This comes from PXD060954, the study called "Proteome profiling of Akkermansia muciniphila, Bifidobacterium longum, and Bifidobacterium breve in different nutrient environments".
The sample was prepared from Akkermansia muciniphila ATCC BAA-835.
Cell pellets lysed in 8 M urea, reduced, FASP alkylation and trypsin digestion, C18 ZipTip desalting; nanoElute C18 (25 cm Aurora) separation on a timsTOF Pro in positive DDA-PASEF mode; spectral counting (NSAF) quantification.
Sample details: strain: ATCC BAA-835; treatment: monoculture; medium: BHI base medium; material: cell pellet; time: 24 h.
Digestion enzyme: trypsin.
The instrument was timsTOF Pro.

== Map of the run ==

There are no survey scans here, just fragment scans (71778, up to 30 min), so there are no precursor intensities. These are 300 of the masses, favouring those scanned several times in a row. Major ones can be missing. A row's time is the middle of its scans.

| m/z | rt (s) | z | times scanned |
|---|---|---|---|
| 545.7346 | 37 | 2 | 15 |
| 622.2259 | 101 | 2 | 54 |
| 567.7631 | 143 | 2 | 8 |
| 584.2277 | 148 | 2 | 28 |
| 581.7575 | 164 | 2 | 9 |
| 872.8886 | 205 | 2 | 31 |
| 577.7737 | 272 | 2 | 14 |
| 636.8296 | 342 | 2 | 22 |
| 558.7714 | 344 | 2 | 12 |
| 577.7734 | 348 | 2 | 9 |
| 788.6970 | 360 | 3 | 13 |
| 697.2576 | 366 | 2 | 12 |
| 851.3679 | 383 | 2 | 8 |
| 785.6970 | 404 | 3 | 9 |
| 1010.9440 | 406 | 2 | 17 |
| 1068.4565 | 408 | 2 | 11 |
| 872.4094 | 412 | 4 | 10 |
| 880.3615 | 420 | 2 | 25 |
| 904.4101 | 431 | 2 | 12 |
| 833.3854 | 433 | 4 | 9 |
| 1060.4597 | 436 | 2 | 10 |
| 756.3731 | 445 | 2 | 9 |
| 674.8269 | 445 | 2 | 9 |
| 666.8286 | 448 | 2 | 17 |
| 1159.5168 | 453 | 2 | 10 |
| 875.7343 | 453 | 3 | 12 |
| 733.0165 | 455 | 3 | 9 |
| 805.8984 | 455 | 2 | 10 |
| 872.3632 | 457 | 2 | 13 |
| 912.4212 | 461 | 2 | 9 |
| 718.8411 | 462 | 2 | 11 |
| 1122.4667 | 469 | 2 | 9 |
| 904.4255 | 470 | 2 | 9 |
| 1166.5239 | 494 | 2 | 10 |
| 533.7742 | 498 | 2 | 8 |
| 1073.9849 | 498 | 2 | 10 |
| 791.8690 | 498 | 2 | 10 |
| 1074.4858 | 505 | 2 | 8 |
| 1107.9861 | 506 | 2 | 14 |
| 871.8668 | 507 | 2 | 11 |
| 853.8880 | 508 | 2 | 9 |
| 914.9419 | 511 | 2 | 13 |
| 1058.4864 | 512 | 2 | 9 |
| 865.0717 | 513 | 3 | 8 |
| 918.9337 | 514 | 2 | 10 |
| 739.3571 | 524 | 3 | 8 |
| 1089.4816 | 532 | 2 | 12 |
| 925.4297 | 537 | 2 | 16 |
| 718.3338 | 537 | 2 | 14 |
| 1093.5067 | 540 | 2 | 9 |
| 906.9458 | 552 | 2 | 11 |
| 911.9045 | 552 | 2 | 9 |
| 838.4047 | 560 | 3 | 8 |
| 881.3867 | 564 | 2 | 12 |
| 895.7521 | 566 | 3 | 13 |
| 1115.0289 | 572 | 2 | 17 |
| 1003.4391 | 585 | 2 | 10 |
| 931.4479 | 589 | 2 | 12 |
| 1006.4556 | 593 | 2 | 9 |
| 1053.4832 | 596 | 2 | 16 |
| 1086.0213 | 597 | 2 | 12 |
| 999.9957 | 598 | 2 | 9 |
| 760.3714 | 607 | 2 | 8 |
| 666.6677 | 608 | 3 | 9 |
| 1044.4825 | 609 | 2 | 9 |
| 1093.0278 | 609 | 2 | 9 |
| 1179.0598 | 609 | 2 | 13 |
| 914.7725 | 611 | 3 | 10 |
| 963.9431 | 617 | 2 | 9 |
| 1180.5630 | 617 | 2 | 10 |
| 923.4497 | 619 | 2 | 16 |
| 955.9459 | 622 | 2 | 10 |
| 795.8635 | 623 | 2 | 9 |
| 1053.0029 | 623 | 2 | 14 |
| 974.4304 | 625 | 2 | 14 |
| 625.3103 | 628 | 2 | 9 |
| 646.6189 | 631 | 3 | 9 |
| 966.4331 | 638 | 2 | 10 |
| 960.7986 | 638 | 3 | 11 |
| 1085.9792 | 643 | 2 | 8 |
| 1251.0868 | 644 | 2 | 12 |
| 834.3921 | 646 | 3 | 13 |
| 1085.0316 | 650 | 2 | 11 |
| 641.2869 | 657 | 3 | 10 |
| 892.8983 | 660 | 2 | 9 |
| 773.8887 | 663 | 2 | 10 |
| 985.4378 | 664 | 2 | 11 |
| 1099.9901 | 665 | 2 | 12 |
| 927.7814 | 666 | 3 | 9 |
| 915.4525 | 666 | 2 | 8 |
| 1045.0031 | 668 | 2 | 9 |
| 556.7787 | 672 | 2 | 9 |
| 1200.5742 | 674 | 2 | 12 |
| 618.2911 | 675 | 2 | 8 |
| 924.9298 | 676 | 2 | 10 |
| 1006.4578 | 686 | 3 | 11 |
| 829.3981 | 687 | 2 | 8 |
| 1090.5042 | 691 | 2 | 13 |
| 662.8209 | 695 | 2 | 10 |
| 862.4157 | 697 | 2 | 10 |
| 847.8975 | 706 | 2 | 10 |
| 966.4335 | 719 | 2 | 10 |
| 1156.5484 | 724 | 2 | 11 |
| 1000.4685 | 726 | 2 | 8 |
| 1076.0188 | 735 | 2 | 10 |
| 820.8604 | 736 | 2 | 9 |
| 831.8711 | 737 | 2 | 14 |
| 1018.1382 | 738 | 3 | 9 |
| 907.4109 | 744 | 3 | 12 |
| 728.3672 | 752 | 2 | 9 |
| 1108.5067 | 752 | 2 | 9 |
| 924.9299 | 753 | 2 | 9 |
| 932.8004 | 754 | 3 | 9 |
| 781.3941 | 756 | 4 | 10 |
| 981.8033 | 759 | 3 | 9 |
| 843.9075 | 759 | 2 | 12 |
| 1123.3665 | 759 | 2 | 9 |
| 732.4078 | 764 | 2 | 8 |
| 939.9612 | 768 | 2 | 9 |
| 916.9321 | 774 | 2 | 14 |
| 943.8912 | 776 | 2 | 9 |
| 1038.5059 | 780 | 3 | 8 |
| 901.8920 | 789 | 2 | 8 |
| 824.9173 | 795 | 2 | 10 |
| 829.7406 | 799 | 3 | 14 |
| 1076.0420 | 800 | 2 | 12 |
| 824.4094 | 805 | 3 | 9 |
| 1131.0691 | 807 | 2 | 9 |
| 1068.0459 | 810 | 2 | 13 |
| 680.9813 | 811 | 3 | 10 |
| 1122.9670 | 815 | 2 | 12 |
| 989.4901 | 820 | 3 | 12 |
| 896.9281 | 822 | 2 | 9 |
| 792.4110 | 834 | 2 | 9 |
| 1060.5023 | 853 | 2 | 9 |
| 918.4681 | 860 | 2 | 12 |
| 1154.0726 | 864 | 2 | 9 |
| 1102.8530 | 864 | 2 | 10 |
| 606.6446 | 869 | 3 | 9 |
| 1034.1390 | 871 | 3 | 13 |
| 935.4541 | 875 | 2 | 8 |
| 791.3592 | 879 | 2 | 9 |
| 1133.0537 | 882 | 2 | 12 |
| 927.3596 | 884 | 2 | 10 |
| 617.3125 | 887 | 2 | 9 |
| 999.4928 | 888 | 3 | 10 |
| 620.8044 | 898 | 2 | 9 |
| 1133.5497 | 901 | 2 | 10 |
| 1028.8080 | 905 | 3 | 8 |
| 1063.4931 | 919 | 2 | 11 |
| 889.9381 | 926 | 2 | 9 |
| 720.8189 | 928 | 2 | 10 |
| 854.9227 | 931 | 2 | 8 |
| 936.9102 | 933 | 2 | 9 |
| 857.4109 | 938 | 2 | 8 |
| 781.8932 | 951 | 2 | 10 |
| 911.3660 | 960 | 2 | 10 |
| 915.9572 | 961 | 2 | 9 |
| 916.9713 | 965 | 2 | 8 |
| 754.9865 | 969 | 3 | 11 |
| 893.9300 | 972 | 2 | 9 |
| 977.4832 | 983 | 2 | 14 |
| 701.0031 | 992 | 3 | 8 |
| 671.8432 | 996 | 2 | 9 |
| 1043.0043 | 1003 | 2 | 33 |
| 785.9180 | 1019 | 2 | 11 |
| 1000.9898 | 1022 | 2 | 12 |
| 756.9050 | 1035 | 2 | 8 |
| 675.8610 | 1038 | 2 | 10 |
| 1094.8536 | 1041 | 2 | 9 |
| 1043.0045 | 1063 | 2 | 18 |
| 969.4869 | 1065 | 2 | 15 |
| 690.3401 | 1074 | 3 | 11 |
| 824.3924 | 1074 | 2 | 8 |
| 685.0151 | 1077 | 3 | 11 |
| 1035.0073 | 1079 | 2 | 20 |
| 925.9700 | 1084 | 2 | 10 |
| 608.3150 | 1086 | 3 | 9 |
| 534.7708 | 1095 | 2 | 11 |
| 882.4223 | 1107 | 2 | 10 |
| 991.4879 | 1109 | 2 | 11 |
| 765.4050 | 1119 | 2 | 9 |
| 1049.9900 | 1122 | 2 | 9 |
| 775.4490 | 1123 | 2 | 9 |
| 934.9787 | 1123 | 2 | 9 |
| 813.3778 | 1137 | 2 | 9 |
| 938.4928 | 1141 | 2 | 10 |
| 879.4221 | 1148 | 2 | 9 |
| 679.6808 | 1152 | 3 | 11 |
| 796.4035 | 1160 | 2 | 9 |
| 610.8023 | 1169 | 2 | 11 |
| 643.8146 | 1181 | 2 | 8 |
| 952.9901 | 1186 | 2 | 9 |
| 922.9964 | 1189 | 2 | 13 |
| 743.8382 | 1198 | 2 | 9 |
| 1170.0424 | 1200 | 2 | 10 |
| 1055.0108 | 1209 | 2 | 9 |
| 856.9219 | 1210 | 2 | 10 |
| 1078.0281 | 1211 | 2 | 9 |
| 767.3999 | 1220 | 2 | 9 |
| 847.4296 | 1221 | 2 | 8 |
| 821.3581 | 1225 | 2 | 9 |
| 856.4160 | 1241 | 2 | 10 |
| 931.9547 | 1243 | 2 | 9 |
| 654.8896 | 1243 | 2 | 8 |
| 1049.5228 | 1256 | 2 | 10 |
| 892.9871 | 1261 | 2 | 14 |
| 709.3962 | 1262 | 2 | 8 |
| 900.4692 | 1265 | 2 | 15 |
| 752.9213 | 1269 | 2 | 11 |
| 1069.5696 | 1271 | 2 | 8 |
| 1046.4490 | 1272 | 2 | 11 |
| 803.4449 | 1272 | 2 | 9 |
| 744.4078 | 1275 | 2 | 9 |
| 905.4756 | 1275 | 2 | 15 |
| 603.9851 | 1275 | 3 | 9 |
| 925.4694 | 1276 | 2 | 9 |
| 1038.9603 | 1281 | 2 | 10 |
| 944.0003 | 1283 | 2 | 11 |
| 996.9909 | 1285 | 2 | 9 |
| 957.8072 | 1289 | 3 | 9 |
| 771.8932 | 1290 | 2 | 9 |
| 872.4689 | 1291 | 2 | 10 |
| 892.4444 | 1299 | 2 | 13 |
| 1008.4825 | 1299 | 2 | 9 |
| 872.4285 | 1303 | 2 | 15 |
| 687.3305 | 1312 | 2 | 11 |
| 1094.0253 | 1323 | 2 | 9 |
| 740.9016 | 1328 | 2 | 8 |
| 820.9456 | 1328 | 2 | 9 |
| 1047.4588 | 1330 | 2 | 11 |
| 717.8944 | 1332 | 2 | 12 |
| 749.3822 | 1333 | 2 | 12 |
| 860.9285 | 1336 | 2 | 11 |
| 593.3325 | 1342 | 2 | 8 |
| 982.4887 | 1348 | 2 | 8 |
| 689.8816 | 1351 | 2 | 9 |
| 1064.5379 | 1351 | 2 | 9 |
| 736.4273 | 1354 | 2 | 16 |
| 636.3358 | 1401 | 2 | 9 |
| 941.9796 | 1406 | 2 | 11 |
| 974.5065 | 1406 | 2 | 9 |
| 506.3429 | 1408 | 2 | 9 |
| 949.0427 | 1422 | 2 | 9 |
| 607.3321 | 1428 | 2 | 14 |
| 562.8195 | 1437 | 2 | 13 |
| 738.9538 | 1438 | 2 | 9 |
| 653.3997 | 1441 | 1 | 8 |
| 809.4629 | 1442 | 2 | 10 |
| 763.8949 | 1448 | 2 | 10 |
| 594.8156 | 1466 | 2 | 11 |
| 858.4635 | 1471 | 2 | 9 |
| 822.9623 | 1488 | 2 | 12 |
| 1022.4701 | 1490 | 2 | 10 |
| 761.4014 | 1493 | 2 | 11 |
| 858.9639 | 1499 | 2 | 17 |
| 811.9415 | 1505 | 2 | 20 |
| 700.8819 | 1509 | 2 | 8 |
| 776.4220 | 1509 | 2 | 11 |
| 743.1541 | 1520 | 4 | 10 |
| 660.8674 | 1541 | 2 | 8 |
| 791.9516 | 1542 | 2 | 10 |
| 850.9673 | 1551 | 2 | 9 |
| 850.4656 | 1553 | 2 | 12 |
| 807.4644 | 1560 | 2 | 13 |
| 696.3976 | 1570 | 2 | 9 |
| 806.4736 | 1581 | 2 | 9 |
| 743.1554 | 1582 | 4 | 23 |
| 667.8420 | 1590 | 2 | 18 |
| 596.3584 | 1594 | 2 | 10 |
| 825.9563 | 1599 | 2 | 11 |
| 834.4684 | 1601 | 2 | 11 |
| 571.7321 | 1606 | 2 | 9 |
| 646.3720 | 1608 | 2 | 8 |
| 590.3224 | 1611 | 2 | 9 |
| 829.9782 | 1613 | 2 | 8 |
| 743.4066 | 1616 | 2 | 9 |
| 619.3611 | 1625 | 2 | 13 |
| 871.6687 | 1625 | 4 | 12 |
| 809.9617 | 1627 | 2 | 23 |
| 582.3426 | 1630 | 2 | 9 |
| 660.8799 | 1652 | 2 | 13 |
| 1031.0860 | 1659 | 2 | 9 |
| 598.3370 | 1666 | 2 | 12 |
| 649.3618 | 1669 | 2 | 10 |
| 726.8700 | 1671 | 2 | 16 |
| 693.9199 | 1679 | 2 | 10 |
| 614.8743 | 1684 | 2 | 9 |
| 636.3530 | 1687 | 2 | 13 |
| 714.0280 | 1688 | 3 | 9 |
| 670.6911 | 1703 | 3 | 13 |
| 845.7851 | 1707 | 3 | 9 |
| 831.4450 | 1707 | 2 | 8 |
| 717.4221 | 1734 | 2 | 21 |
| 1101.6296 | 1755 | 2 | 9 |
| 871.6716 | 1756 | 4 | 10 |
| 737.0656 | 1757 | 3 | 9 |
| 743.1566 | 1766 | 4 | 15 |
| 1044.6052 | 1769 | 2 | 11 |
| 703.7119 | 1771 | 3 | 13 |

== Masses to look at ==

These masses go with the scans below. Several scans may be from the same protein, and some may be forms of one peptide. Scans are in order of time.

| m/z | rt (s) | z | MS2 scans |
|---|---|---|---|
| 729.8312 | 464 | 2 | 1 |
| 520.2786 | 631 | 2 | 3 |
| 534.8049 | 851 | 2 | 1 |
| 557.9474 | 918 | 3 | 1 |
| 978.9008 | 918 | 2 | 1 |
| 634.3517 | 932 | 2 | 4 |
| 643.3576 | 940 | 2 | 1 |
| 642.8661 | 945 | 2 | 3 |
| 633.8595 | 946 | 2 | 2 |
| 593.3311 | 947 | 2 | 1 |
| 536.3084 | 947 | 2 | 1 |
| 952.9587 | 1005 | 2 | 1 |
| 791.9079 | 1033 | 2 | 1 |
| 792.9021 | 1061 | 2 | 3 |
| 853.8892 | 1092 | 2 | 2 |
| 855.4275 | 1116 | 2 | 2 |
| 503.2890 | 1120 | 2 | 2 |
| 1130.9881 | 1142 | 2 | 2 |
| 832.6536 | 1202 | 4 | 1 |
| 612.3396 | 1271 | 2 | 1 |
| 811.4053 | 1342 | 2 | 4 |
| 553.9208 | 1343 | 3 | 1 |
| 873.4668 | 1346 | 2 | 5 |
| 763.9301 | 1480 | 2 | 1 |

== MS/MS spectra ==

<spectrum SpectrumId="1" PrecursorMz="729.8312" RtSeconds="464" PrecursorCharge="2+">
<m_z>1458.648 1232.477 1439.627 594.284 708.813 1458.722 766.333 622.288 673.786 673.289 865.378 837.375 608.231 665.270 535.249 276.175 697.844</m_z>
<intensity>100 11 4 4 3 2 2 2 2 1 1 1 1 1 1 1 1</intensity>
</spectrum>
Fragment matches: 1458.648 prec, 1232.477 y_11, 594.284 b_5, 766.333 b_7, 622.288 y_5, 673.786 y_12 2+ M+1, 673.289 y_12 2+, 865.378 y_8, 837.375 b_8, 608.231 y_11-NH3 2+, 535.249 y_4
Candidate peptides:
1) IIDHDGDASMEQK (confidence 99%)
From: Sulfate adenylyltransferase subunit 2 (cysD, B2URN8)

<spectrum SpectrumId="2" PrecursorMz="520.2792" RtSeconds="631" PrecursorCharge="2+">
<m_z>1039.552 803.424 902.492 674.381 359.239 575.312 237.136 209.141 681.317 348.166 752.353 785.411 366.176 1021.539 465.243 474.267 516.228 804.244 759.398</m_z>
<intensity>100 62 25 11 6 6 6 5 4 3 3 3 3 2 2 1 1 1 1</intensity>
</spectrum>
Fragment matches: 1039.552 prec, 803.424 y_7, 902.492 y_8, 674.381 y_6, 359.239 y_3, 575.312 y_5, 237.136 b_2, 209.141 a_2, 681.317 b_6, 348.166 b_3-H2O, 752.353 b_7, 785.411 y_7-H2O, 366.176 b_3, 465.243 b_4, 474.267 y_4
Candidate peptides:
1) HVEVTDAIR (confidence 99%)
From: Ribosome hibernation promoting factor (Amuc_0999, B2UQU2)

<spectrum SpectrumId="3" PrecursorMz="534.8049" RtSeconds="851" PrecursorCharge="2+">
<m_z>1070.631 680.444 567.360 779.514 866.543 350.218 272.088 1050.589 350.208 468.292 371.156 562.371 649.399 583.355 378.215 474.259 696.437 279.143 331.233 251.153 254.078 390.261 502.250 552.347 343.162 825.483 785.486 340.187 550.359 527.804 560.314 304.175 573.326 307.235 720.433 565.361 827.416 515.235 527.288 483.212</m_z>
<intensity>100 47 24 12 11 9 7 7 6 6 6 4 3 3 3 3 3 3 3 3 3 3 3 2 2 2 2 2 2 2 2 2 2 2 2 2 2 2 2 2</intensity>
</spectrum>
Fragment matches: 680.444 y_6, 567.360 y_5, 779.514 y_7, 866.543 y_8, 350.218 internal LVH, 272.088 b_3-H2O, 468.292 y_4, 371.156 b_4-H2O, 331.233 y_3, 390.261 y_7 2+, 502.250 b_5
Candidate peptides:
1) DSSVLVHLAK (confidence 99%)
From: Sulfate adenylyltransferase subunit 2 (cysD, B2URN8)

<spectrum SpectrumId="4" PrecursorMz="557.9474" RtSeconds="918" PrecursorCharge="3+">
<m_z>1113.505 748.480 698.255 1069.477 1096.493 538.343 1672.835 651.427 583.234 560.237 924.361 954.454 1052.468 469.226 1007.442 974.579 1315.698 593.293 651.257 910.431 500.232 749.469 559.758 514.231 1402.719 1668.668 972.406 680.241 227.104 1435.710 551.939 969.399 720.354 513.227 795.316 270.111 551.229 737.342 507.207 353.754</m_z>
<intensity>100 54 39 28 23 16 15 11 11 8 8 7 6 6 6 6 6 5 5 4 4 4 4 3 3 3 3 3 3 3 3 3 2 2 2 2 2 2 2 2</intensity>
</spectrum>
Fragment matches: 748.480 y_6, 698.255 b_7, 538.343 y_4, 651.427 y_5, 583.234 b_6, 924.361 b_9, 974.579 y_8, 1315.698 y_11, 1402.719 y_12, 680.241 b_7-H2O, 551.939 prec-H2O 3+, 795.316 b_8, 270.111 b_3
Candidate peptides:
1) PGDSPEDPEPLLIHR (confidence 99%)
From: Ribosome hibernation promoting factor (Amuc_0999, B2UQU2)

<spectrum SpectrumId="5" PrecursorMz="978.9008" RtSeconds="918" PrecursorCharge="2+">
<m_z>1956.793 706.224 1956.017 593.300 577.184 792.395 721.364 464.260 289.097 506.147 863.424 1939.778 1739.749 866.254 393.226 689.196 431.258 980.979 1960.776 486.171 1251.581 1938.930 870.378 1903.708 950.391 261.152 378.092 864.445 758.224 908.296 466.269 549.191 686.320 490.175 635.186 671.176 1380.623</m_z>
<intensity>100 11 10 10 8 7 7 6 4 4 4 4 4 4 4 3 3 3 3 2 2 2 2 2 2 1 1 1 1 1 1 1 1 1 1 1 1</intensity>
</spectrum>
Fragment matches: 1956.793 prec, 706.224 b_6, 593.300 y_5, 577.184 b_5, 792.395 y_7, 721.364 y_6, 464.260 y_4, 506.147 b_4, 863.424 y_8, 1739.749 y_15, 866.254 b_7, 393.226 y_3, 689.196 b_6-NH3, 1251.581 y_11, 870.378 y_15 2+, 950.391 y_16 2+, 378.092 b_3, 549.191 a_5, 1380.623 y_12
Candidate peptides:
1) GC(+57.02)C(+57.02)QAEC(+57.02)IDAAQEAFAR (confidence 99%)
From: Adenosylmethionine-8-amino-7-oxononanoate aminotransferase (bioA, B2UNW1)

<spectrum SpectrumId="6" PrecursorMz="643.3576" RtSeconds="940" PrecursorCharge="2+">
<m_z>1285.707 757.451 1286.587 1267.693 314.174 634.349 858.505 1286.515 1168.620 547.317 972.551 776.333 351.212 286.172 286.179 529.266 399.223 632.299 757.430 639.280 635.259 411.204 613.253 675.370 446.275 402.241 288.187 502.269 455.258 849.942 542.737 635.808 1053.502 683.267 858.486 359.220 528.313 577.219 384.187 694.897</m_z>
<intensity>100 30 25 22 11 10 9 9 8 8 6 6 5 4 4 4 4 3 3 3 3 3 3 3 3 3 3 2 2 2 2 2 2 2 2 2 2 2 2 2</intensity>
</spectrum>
Fragment matches: 1285.707 prec, 757.451 y_7, 314.174 b_3, 634.349 prec-H2O 2+, 858.505 y_8, 1168.620 y_11-H2O, 547.317 y_5, 972.551 y_9, 286.179 a_3, 529.266 b_5, 446.275 y_4
Candidate peptides:
1) VN(+0.98)VNTPITITGR (confidence 80%)
From: Ribosome hibernation promoting factor (Amuc_0999, B2UQU2), if the peptide is right

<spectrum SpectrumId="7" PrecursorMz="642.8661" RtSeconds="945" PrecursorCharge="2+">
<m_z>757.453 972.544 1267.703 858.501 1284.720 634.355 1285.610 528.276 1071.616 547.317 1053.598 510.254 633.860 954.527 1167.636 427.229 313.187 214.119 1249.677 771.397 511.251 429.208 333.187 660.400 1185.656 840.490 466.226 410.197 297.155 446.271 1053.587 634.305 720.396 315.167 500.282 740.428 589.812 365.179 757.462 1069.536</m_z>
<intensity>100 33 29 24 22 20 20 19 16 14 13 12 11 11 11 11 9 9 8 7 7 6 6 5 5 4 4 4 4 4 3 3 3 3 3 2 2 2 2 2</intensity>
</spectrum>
Fragment matches: 757.453 y_7, 972.544 y_9, 858.501 y_8, 1284.720 prec, 634.355 prec-NH3 2+, 528.276 b_5, 1071.616 y_10, 547.317 y_5, 1053.598 b_10, 633.860 prec-H2O 2+, 954.527 y_9-H2O, 1167.636 y_11-H2O, 427.229 b_4, 313.187 b_3, 214.119 b_2, 511.251 b_5-NH3, 429.208 internal NVNT, 333.187 y_3, 660.400 y_6, 1185.656 y_11, 840.490 y_8-H2O, 410.197 b_4-NH3, 297.155 internal VNT-H2O, 446.271 y_4, 720.396 b_7-H2O, 315.167 internal VNT, 500.282 a_5, 740.428 y_7-NH3
Candidate peptides:
1) VNVNTPITITGR (confidence 99%)
From: Ribosome hibernation promoting factor (Amuc_0999, B2UQU2)

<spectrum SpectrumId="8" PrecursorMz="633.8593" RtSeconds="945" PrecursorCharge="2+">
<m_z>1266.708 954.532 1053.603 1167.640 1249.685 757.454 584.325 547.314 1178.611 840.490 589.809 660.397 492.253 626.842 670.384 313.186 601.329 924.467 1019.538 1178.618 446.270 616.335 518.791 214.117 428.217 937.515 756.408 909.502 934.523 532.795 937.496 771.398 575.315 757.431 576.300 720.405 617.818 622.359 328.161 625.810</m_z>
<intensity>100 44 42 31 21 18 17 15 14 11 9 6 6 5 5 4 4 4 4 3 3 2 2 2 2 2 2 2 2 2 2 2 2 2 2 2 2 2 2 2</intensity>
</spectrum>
Against scan 7, this peptide measures about 18.01 Da lighter. Recurring here: that scan's b_2, b_3, y_4, y_5, y_6 and y_7. Shifted by that mass: that scan's y_8 to 840.490, y_9 to 954.532, y_10 to 1053.603, y_11 to 1167.640.
Fragment matches: 1266.708 prec, 954.532 y_9, 1053.603 y_10, 1167.640 y_11, 757.454 y_7, 584.325 y_11 2+, 547.314 y_5, 840.490 y_8, 660.397 y_6, 492.253 b_5-H2O, 313.186 b_3, 446.270 y_4, 518.791 y_10-NH3 2+, 214.117 b_2, 937.515 y_9-NH3, 934.523 b_9, 575.315 y_11-H2O 2+, 720.405 b_7, 328.161 internal NVN
Candidate peptides:
1) VNVNT(-18.01)PITITGR (confidence 90%)
From: Ribosome hibernation promoting factor (Amuc_0999, B2UQU2)

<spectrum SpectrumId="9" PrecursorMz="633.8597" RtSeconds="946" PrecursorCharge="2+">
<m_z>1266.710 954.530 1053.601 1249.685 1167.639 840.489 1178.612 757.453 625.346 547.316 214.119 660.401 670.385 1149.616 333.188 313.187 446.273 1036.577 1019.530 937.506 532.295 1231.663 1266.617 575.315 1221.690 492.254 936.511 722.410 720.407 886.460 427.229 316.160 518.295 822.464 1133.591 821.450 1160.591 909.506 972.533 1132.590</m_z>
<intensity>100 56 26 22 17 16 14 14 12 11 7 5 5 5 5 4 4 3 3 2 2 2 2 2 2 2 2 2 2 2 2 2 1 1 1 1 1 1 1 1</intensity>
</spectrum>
Same precursor as scan 8 and at about the same time. The peaks in common include that scan's y_4, y_5, y_6, y_7, y_8, y_9, y_10 and y_11.
Fragment matches: 1266.710 prec, 954.530 y_9, 1053.601 y_10, 1167.639 y_11, 840.489 y_8, 757.453 y_7, 625.346 prec-NH3 2+, 547.316 y_5, 214.119 b_2, 660.401 y_6, 1149.616 y_11-H2O, 333.188 y_3, 313.187 b_3, 446.273 y_4, 1036.577 y_10-NH3, 937.506 y_9-NH3, 575.315 y_11-H2O 2+, 492.254 b_5-H2O, 936.511 y_9-H2O, 720.407 b_7, 427.229 b_4, 316.160 y_3-NH3, 518.295 y_10-H2O 2+, 821.450 b_8
Candidate peptides:
1) VNVNT(-18.01)PITITGR (confidence 90%)
From: Ribosome hibernation promoting factor (Amuc_0999, B2UQU2)

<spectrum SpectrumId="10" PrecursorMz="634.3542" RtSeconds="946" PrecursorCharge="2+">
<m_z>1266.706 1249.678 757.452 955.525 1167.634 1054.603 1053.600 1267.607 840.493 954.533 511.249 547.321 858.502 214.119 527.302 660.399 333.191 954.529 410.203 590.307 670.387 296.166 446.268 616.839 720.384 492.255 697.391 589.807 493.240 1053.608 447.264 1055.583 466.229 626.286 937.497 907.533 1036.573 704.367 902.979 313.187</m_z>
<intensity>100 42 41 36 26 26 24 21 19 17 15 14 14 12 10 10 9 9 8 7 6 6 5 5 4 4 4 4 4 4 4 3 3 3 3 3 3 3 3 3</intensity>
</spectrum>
Against scan 7, this peptide measures about 17.02 Da lighter. Shared peaks include scan 7's b_2, b_3, y_3, y_4, y_5, y_6, y_7 and y_8. Shifted by that mass: that scan's b_4 to 410.203, b_5 to 511.249, b_10 to 1036.573, y_9 to 955.525, y_10 to 1054.603.
Fragment matches: 757.452 y_7, 955.525 y_9, 1054.603 y_10, 840.493 y_8-H2O, 511.249 b_5, 547.321 y_5, 858.502 y_8, 214.119 b_2, 660.399 y_6, 333.191 y_3, 410.203 b_4, 296.166 b_3-NH3, 446.268 y_4, 493.240 b_5-H2O, 937.497 y_9-H2O, 1036.573 b_10, 704.367 b_7-NH3, 313.187 b_3
Candidate peptides:
1) VNVN(-17.03)TPITITGR (confidence 90%)
From: Ribosome hibernation promoting factor (Amuc_0999, B2UQU2)

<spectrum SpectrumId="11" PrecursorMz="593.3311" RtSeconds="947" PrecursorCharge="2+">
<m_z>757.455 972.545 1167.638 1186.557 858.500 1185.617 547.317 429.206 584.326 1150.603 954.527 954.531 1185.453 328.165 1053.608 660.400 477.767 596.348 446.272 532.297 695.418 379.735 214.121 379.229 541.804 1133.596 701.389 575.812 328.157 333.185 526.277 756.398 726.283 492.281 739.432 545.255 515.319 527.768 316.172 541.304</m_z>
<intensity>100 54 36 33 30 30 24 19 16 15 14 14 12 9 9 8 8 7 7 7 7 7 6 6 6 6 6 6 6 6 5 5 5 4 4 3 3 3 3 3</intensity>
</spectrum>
Against scan 7, the neutral mass is about 99.07 Da lighter. The peaks in common include scan 7's y_3, y_4, y_5, y_6, y_7, y_8 and y_9. Moved by the same mass: that scan's b_3 to 214.121 (b_2 here), b_4 to 328.165 (b_3 here), b_5 to 429.206 (b_4 here), b_10 to 954.527 (b_9 here).
Fragment matches: 757.455 y_7, 972.545 y_9, 858.500 y_8, 547.317 y_5, 429.206 b_4, 584.326 prec-H2O 2+, 954.527 b_9, 954.531 y_9-H2O, 328.165 b_3, 1053.608 y_10-H2O, 660.400 y_6, 477.767 y_9-H2O 2+, 446.272 y_4, 214.121 b_2, 379.229 y_7 2+, 333.185 y_3, 739.432 y_7-H2O
Candidate peptides:
1) NVNTPITITGR (confidence 99%)
From: Ribosome hibernation promoting factor (Amuc_0999, B2UQU2)

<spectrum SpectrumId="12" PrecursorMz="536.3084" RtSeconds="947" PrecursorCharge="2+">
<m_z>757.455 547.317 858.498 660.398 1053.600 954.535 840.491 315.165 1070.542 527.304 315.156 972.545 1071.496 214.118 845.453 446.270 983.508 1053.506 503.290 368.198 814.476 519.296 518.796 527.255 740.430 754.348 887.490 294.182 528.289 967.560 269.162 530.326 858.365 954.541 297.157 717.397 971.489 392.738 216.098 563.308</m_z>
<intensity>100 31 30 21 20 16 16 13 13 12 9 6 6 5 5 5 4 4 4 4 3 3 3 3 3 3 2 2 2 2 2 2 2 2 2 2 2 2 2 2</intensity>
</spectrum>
Compared with scan 11, the neutral mass is about 114.05 Da lighter. Shared peaks include scan 11's y_4, y_5, y_6, y_7, y_8 and y_9. Moved by the same mass: scan 11's b_3 to 214.118 (b_2 here), b_4 to 315.165 (b_3 here).
Fragment matches: 757.455 y_7, 547.317 y_5, 858.498 y_8, 660.398 y_6, 954.535 y_9-H2O, 315.165 b_3, 527.304 prec-H2O 2+, 972.545 y_9, 214.118 b_2, 446.270 y_4, 740.430 y_7-NH3, 297.157 b_3-H2O, 216.098 internal NT
Candidate peptides:
1) VNTPITITGR (confidence 99%)
From: Ribosome hibernation promoting factor (Amuc_0999, B2UQU2)

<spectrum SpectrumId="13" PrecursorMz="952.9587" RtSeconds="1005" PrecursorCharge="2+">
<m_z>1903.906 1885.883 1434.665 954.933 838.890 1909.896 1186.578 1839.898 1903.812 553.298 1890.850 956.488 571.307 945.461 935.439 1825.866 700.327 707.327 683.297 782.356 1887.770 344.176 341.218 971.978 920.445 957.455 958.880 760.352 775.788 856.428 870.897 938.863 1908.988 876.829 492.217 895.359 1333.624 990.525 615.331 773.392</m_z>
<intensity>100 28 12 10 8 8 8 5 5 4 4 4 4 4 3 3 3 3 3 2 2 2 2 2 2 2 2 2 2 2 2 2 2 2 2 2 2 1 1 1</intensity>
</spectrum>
Fragment matches: none made
Candidate peptides: no peptide assigned

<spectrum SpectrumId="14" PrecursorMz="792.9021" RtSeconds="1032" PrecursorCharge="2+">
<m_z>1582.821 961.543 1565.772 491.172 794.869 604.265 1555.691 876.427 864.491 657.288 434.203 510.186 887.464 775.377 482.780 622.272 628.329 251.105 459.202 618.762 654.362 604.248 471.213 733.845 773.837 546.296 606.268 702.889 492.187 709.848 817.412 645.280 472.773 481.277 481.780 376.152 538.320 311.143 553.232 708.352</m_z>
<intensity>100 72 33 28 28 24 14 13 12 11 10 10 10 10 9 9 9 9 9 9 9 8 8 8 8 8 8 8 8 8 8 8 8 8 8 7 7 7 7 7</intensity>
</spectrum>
Fragment matches: 961.543 y_9, 491.172 b_4-H2O, 604.265 b_5-H2O, 864.491 y_8, 622.272 b_5, 251.105 a_2, 654.362 y_6, 709.848 b_13-H2O 2+, 481.277 y_9 2+, 481.780 y_9 2+ M+1
Candidate peptides:
1) DYETLPPIVVDHGK picked at isotope +2 (confidence 60%)
From: Adenosylmethionine-8-amino-7-oxononanoate aminotransferase (bioA, B2UNW1), if the peptide is right

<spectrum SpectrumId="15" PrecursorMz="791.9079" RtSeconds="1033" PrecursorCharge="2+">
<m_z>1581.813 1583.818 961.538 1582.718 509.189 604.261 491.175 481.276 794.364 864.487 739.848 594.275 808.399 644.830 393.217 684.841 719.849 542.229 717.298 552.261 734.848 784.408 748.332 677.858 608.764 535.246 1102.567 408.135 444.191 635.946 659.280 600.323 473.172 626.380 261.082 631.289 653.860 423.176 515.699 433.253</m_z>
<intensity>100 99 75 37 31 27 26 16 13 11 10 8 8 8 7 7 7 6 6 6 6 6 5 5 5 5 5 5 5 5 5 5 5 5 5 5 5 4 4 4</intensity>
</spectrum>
Fragment matches: 961.538 y_9, 509.189 b_4, 604.261 b_5-H2O, 491.175 b_4-H2O, 481.276 y_9 2+, 864.487 y_8, 408.135 b_3, 261.082 b_2-H2O
Candidate peptides:
1) DYETLPPIVVDHGK (confidence 90%)
From: Adenosylmethionine-8-amino-7-oxononanoate aminotransferase (bioA, B2UNW1)

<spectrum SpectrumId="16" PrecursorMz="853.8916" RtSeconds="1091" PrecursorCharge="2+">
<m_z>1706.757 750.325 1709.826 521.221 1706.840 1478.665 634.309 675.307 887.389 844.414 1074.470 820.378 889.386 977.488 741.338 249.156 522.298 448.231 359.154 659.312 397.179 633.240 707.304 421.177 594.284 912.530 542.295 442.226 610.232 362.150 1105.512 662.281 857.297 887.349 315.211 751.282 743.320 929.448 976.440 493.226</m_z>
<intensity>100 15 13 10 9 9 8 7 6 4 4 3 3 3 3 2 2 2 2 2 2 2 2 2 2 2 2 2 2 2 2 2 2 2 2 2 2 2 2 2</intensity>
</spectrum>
Fragment matches: 1706.757 prec, 750.325 y_6, 521.221 b_4, 1478.665 y_11, 634.309 b_5, 675.307 y_10 2+, 887.389 y_7, 820.378 b_6, 493.226 a_4
Candidate peptides:
1) DLEYIWHPC(+57.02)SQMK (confidence 90%)
From: Adenosylmethionine-8-amino-7-oxononanoate aminotransferase (bioA, B2UNW1)

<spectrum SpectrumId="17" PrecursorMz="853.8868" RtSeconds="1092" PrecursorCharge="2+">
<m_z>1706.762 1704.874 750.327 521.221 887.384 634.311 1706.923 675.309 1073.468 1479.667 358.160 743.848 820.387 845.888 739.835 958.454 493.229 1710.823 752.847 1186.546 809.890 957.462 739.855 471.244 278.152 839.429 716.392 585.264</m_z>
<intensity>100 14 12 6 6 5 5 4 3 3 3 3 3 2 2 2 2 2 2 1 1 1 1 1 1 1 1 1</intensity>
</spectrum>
The same precursor as scan 16 and at about the same time. Shared peaks include scan 16's b_4, b_5, b_6, y_6, y_7 and y_10 2+.
Fragment matches: 1706.762 prec, 750.327 y_6, 521.221 b_4, 887.384 y_7, 634.311 b_5, 675.309 y_10 2+, 1073.468 y_8, 358.160 b_3, 820.387 b_6, 739.835 y_11 2+, 493.229 a_4, 1186.546 y_9, 957.462 b_7, 278.152 y_2, 585.264 y_9-NH3 2+
Candidate peptides:
1) DLEYIWHPC(+57.02)SQMK (confidence 99%)
From: Adenosylmethionine-8-amino-7-oxononanoate aminotransferase (bioA, B2UNW1)

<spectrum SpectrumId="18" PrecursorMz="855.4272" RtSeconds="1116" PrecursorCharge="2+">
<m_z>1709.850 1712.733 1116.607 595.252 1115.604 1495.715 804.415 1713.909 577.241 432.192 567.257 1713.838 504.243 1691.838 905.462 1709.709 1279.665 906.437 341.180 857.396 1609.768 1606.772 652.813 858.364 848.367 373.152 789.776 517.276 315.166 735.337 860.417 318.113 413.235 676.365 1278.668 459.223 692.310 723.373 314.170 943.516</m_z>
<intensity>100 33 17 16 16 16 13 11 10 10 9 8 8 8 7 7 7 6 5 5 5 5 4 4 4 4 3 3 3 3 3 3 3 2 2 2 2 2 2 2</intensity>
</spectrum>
Fragment matches: 1709.850 prec, 1116.607 y_11 M+1, 595.252 b_5, 1115.604 y_11, 1495.715 y_14, 804.415 y_8, 577.241 b_5-H2O, 432.192 b_4, 567.257 a_5, 905.462 y_9, 906.437 b_8, 676.365 y_6, 1278.668 y_12, 692.310 b_6, 314.170 internal AIE
Candidate peptides:
1) TLGC(+57.02)YPLTGAIESTAR (confidence 90%)
From: Sulfate adenylyltransferase subunit 2 (cysD, B2URN8)

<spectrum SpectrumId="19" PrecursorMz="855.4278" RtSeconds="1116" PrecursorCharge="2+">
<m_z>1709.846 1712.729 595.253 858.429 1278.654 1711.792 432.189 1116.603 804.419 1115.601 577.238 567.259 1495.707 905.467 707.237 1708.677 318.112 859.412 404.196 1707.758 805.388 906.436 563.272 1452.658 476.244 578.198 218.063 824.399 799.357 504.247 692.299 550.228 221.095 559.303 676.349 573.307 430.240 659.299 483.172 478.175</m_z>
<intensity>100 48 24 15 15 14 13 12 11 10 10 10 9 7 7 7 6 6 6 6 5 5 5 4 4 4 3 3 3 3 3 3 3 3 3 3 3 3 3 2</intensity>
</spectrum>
Same precursor as scan 18 and at about the same time. Shared peaks include that scan's b_6, b_8, y_6, y_8, y_9, y_11, y_12 and y_14.
Fragment matches: 1709.846 prec, 595.253 b_5, 1278.654 y_12, 432.189 b_4, 1116.603 y_11 M+1, 804.419 y_8, 1115.601 y_11, 577.238 b_5-H2O, 567.259 a_5, 1495.707 y_14, 905.467 y_9, 404.196 a_4, 805.388 b_7, 906.436 b_8, 563.272 y_5, 692.299 b_6, 676.349 y_6, 478.175 internal GC(+57.02)YP
Candidate peptides:
1) TLGC(+57.02)YPLTGAIESTAR (confidence 98%)
From: Sulfate adenylyltransferase subunit 2 (cysD, B2URN8)

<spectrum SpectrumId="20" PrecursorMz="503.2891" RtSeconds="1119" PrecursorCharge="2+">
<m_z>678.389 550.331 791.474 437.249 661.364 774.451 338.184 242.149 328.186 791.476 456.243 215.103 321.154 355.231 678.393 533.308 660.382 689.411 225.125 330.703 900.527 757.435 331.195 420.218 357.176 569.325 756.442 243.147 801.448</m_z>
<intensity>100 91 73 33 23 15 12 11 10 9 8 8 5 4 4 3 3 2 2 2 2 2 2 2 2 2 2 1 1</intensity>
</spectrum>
Fragment matches: 550.331 y_4, 437.249 y_3, 661.364 y_5-NH3, 774.451 y_6-NH3, 338.184 y_2, 242.149 internal LQ, 328.186 b_3, 791.476 y_6, 456.243 b_4, 215.103 b_2, 321.154 y_2-NH3, 355.231 internal LQI, 678.393 y_5, 533.308 y_4-NH3, 420.218 y_3-NH3, 569.325 b_5
Candidate peptides:
1) DVLQIVYR (confidence 99%)
From: Ribosome hibernation promoting factor (Amuc_0999, B2UQU2)

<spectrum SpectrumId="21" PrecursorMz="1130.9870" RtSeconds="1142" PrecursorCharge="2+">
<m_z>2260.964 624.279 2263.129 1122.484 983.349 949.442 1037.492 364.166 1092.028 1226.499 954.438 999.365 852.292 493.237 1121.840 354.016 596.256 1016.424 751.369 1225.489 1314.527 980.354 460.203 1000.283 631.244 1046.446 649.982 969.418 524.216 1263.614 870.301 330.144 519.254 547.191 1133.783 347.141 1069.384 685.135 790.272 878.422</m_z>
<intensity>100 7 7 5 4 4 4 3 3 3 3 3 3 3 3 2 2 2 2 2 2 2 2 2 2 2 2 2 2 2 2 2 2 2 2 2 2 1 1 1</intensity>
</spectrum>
Fragment matches: 2260.964 prec, 624.279 y_5, 1122.484 prec-NH3 2+, 949.442 y_8, 1226.499 b_12 M+1, 852.292 b_8-H2O, 493.237 y_4, 1225.489 b_12, 980.354 b_9-H2O, 524.216 b_5, 1263.614 y_12, 870.301 b_8, 1069.384 b_10
Candidate peptides:
1) TGSMFAC(+57.02)DQAGVSPDIMC(+57.02)VSK (confidence 90%)
From: Adenosylmethionine-8-amino-7-oxononanoate aminotransferase (bioA, B2UNW1)

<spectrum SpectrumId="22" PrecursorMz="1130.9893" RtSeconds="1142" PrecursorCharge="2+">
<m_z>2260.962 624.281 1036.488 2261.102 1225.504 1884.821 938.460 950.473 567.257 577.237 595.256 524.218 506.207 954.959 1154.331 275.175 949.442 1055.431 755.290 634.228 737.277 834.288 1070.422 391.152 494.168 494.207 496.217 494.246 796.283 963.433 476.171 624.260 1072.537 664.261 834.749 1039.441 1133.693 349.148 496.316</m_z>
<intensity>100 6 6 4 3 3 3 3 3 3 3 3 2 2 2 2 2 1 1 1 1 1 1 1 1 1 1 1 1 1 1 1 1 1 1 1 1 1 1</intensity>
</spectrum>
Same precursor as scan 21 and at about the same time. Recurring here: scan 21's b_5, b_12, y_5 and y_8.
Fragment matches: 2260.962 prec, 624.281 y_5, 1036.488 y_9, 1225.504 b_12, 1884.821 y_17, 567.257 a_6, 577.237 b_6-H2O, 595.256 b_6, 524.218 b_5, 506.207 b_5-H2O, 949.442 y_8, 755.290 b_7, 737.277 b_7-H2O
Candidate peptides:
1) TGSMFAC(+57.02)DQAGVSPDIMC(+57.02)VSK (confidence 90%)
From: Adenosylmethionine-8-amino-7-oxononanoate aminotransferase (bioA, B2UNW1)

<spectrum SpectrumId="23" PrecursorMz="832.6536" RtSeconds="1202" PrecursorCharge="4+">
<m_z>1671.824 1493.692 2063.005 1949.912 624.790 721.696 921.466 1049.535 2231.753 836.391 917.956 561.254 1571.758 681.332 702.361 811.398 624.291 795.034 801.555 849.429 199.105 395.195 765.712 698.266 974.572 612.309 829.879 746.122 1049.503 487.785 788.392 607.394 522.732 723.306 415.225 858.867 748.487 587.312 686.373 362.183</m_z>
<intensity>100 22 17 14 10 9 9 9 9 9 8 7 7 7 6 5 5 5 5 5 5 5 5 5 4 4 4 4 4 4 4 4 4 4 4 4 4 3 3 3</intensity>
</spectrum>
Fragment matches: 1671.824 y_15, 1493.692 b_13, 2063.005 y_18, 1949.912 y_17, 624.790 b_11-NH3 2+, 917.956 y_16 2+, 681.332 b_12-NH3 2+, 624.291 b_11-H2O 2+, 849.429 b_7, 974.572 y_8, 612.309 y_16 3+, 487.785 y_8 2+, 748.487 y_6, 587.312 b_5, 686.373 b_6
Candidate peptides:
1) KLDETVYDDSVLDYPGDSPEDPEPLLIHR (confidence 90%)
From: Ribosome hibernation promoting factor (Amuc_0999, B2UQU2)

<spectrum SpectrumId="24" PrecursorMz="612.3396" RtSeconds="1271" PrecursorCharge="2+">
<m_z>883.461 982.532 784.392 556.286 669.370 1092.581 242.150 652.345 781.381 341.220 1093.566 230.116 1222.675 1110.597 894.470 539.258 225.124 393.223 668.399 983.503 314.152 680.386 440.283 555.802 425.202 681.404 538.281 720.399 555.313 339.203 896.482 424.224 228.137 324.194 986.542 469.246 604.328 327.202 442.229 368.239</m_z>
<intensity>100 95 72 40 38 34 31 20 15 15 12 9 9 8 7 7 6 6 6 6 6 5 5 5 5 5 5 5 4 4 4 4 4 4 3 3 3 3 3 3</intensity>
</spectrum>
Fragment matches: 883.461 y_7, 982.532 y_8, 784.392 y_6, 556.286 y_4, 669.370 y_5, 1092.581 y_9-H2O, 242.150 b_2, 652.345 y_5-NH3, 341.220 b_3, 1093.566 y_9-NH3, 1110.597 y_9, 539.258 y_4-NH3, 225.124 b_2-NH3, 393.223 y_3, 668.399 b_6, 440.283 b_4, 555.802 y_9 2+, 538.281 b_5-NH3, 555.313 b_5, 424.224 internal LYF, 324.194 b_3-NH3, 327.202 internal QVV, 442.229 y_7 2+
Candidate peptides:
1) IQVVDLYFAR (confidence 99%)
From: Sulfate adenylyltransferase subunit 2 (cysD, B2URN8)

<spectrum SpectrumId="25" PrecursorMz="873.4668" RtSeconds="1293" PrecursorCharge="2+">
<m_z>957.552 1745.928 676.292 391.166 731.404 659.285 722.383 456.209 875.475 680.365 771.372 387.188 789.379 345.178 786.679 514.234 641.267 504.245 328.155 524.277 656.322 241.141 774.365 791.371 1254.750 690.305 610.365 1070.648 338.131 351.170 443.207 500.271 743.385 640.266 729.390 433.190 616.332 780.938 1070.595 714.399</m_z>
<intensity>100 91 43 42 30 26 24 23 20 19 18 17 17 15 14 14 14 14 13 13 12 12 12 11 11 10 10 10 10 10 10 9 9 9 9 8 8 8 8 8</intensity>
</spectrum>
Fragment matches: none made
Candidate peptides: not identified

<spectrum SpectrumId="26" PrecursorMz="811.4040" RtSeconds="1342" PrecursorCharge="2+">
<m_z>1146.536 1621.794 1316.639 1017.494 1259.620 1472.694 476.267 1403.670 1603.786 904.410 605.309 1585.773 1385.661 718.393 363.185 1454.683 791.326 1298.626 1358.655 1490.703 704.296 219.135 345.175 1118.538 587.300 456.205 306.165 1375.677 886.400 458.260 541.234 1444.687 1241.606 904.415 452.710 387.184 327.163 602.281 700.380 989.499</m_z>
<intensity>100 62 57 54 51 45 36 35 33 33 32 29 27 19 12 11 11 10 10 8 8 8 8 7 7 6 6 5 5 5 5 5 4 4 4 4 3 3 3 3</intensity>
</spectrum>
Fragment matches: 1146.536 b_10, 1621.794 prec, 1316.639 b_12, 1017.494 b_9, 1259.620 b_11, 1472.694 b_14-H2O, 476.267 y_5, 1403.670 b_13, 605.309 y_6, 1385.661 b_13-H2O, 718.393 y_7, 363.185 y_4, 791.326 b_7, 1298.626 b_12-H2O, 1490.703 b_14, 704.296 b_6, 219.135 y_2, 345.175 y_4-H2O, 1118.538 a_10, 587.300 y_6-H2O, 306.165 y_3, 1375.677 a_13, 886.400 b_8-H2O, 458.260 y_5-H2O, 541.234 b_5, 1241.606 b_11-H2O, 904.415 b_8, 452.710 b_8 2+, 387.184 internal ELGS, 700.380 y_7-H2O, 989.499 a_9
Candidate peptides:
1) RPDGDYSIIELGSSL (confidence 99%)
From: Ribosome hibernation promoting factor (Amuc_0999, B2UQU2)

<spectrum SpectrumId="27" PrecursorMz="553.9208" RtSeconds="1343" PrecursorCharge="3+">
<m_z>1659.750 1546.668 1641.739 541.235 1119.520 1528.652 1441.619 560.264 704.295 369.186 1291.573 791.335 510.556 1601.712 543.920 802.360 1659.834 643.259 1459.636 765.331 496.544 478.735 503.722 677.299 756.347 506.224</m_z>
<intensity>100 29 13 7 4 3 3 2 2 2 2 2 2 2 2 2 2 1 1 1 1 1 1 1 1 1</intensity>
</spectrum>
Relative to scan 26, the neutral mass is about 37.95 Da heavier. Recurring here: scan 26's b_5, b_6 and b_7. Moved by the same mass: scan 26's b_13 to 1441.619, b_14 to 1528.652, y_6 to 643.259, y_7 to 756.347.
Fragment matches: 1659.750 prec, 541.235 b_5, 1119.520 y_10, 1528.652 b_14, 1441.619 b_13, 704.295 b_6, 369.186 b_3, 1291.573 y_12, 791.335 b_7, 643.259 y_6, 756.347 y_7
Candidate peptides:
1) RPDGDYSIIELGSSL with a calcium ion in place of two protons (+37.947 Da) (unlocalised) (confidence 90%)
From: Ribosome hibernation promoting factor (Amuc_0999, B2UQU2)

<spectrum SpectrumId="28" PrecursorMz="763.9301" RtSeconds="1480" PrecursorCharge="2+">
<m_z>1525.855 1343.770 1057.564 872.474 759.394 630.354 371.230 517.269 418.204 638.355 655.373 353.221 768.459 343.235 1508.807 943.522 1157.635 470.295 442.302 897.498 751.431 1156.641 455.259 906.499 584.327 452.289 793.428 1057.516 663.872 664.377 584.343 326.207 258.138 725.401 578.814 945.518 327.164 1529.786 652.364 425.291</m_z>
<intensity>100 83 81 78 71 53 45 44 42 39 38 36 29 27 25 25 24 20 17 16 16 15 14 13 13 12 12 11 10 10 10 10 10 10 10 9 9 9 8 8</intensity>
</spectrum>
Fragment matches: 1057.564 y_9, 872.474 y_7, 759.394 y_6, 630.354 y_5, 371.230 b_4, 517.269 y_4, 418.204 y_3, 638.355 b_7-NH3, 655.373 b_7, 353.221 b_4-H2O, 768.459 b_8, 343.235 a_4, 943.522 y_8, 470.295 b_5, 442.302 a_5, 897.498 b_9, 751.431 b_8-NH3, 1156.641 y_10, 452.289 b_5-H2O, 663.872 y_12 2+, 664.377 y_12 2+ M+1, 584.343 b_6, 578.814 y_10 2+
Candidate peptides:
1) SLGLVNAIELVENR (confidence 99%)
From: Adenosylmethionine-8-amino-7-oxononanoate aminotransferase (bioA, B2UNW1)

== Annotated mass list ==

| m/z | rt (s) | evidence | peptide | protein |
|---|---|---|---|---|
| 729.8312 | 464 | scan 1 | IIDHDGDASMEQK | cysD |
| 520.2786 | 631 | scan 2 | HVEVTDAIR | Ribosome hibernation promoting factor (B2UQU2) |
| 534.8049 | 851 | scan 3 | DSSVLVHLAK | cysD |
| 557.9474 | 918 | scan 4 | PGDSPEDPEPLLIHR | Ribosome hibernation promoting factor (B2UQU2) |
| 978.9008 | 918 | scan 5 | GC(+57.02)C(+57.02)QAEC(+57.02)IDAAQEAFAR | bioA |
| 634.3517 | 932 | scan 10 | VNVN(-17.03)TPITITGR | Ribosome hibernation promoting factor (B2UQU2) |
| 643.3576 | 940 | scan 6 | VN(+0.98)VNTPITITGR (uncertain) | Ribosome hibernation promoting factor (B2UQU2), if the peptide is right |
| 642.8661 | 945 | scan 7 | VNVNTPITITGR | Ribosome hibernation promoting factor (B2UQU2) |
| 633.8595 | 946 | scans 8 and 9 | VNVNT(-18.01)PITITGR | Ribosome hibernation promoting factor (B2UQU2) |
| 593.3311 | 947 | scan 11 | NVNTPITITGR | Ribosome hibernation promoting factor (B2UQU2) |
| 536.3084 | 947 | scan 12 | VNTPITITGR | Ribosome hibernation promoting factor (B2UQU2) |
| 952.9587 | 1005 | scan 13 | unknown | - |
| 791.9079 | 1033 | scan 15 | DYETLPPIVVDHGK | bioA |
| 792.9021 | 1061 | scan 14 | DYETLPPIVVDHGK picked at isotope +2 (uncertain) | bioA, if the peptide is right |
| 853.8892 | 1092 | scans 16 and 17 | DLEYIWHPC(+57.02)SQMK | bioA |
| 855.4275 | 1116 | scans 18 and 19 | TLGC(+57.02)YPLTGAIESTAR | cysD |
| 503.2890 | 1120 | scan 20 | DVLQIVYR | Ribosome hibernation promoting factor (B2UQU2) |
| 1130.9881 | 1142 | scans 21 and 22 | TGSMFAC(+57.02)DQAGVSPDIMC(+57.02)VSK | bioA |
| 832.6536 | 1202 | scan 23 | KLDETVYDDSVLDYPGDSPEDPEPLLIHR | Ribosome hibernation promoting factor (B2UQU2) |
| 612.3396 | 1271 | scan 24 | IQVVDLYFAR | cysD |
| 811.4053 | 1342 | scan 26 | RPDGDYSIIELGSSL | Ribosome hibernation promoting factor (B2UQU2) |
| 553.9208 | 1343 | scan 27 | RPDGDYSIIELGSSL and a calcium ion in place of two protons (+37.947 Da), position not fixed by the fragments | Ribosome hibernation promoting factor (B2UQU2) |
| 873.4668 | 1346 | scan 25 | unknown | - |
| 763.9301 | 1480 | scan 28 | SLGLVNAIELVENR | bioA |

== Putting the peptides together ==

- Scans 1, 3, 18, 19 and 24: 4 peptides of Sulfate adenylyltransferase subunit 2 (cysD, B2URN8). These scans cover residues 40-49, 204-213, 249-264 and 285-297 of its 303 residues.
- Scans 2, 4, 7, 8, 9, 10, 11, 12, 20, 23, 26 and 27: 8 peptides of Ribosome hibernation promoting factor (Amuc_0999, B2UQU2). These scans cover residues 4-24, 114-142 and 175-197 of its 197 residues. Scan 6 may belong here too.
- Scans 5, 15, 16, 17, 21, 22 and 28: 5 peptides of Adenosylmethionine-8-amino-7-oxononanoate aminotransferase (bioA, B2UNW1). These scans cover residues 10-36, 193-209, 263-283 and 373-386 of its 449 residues. Scan 14 may belong here too.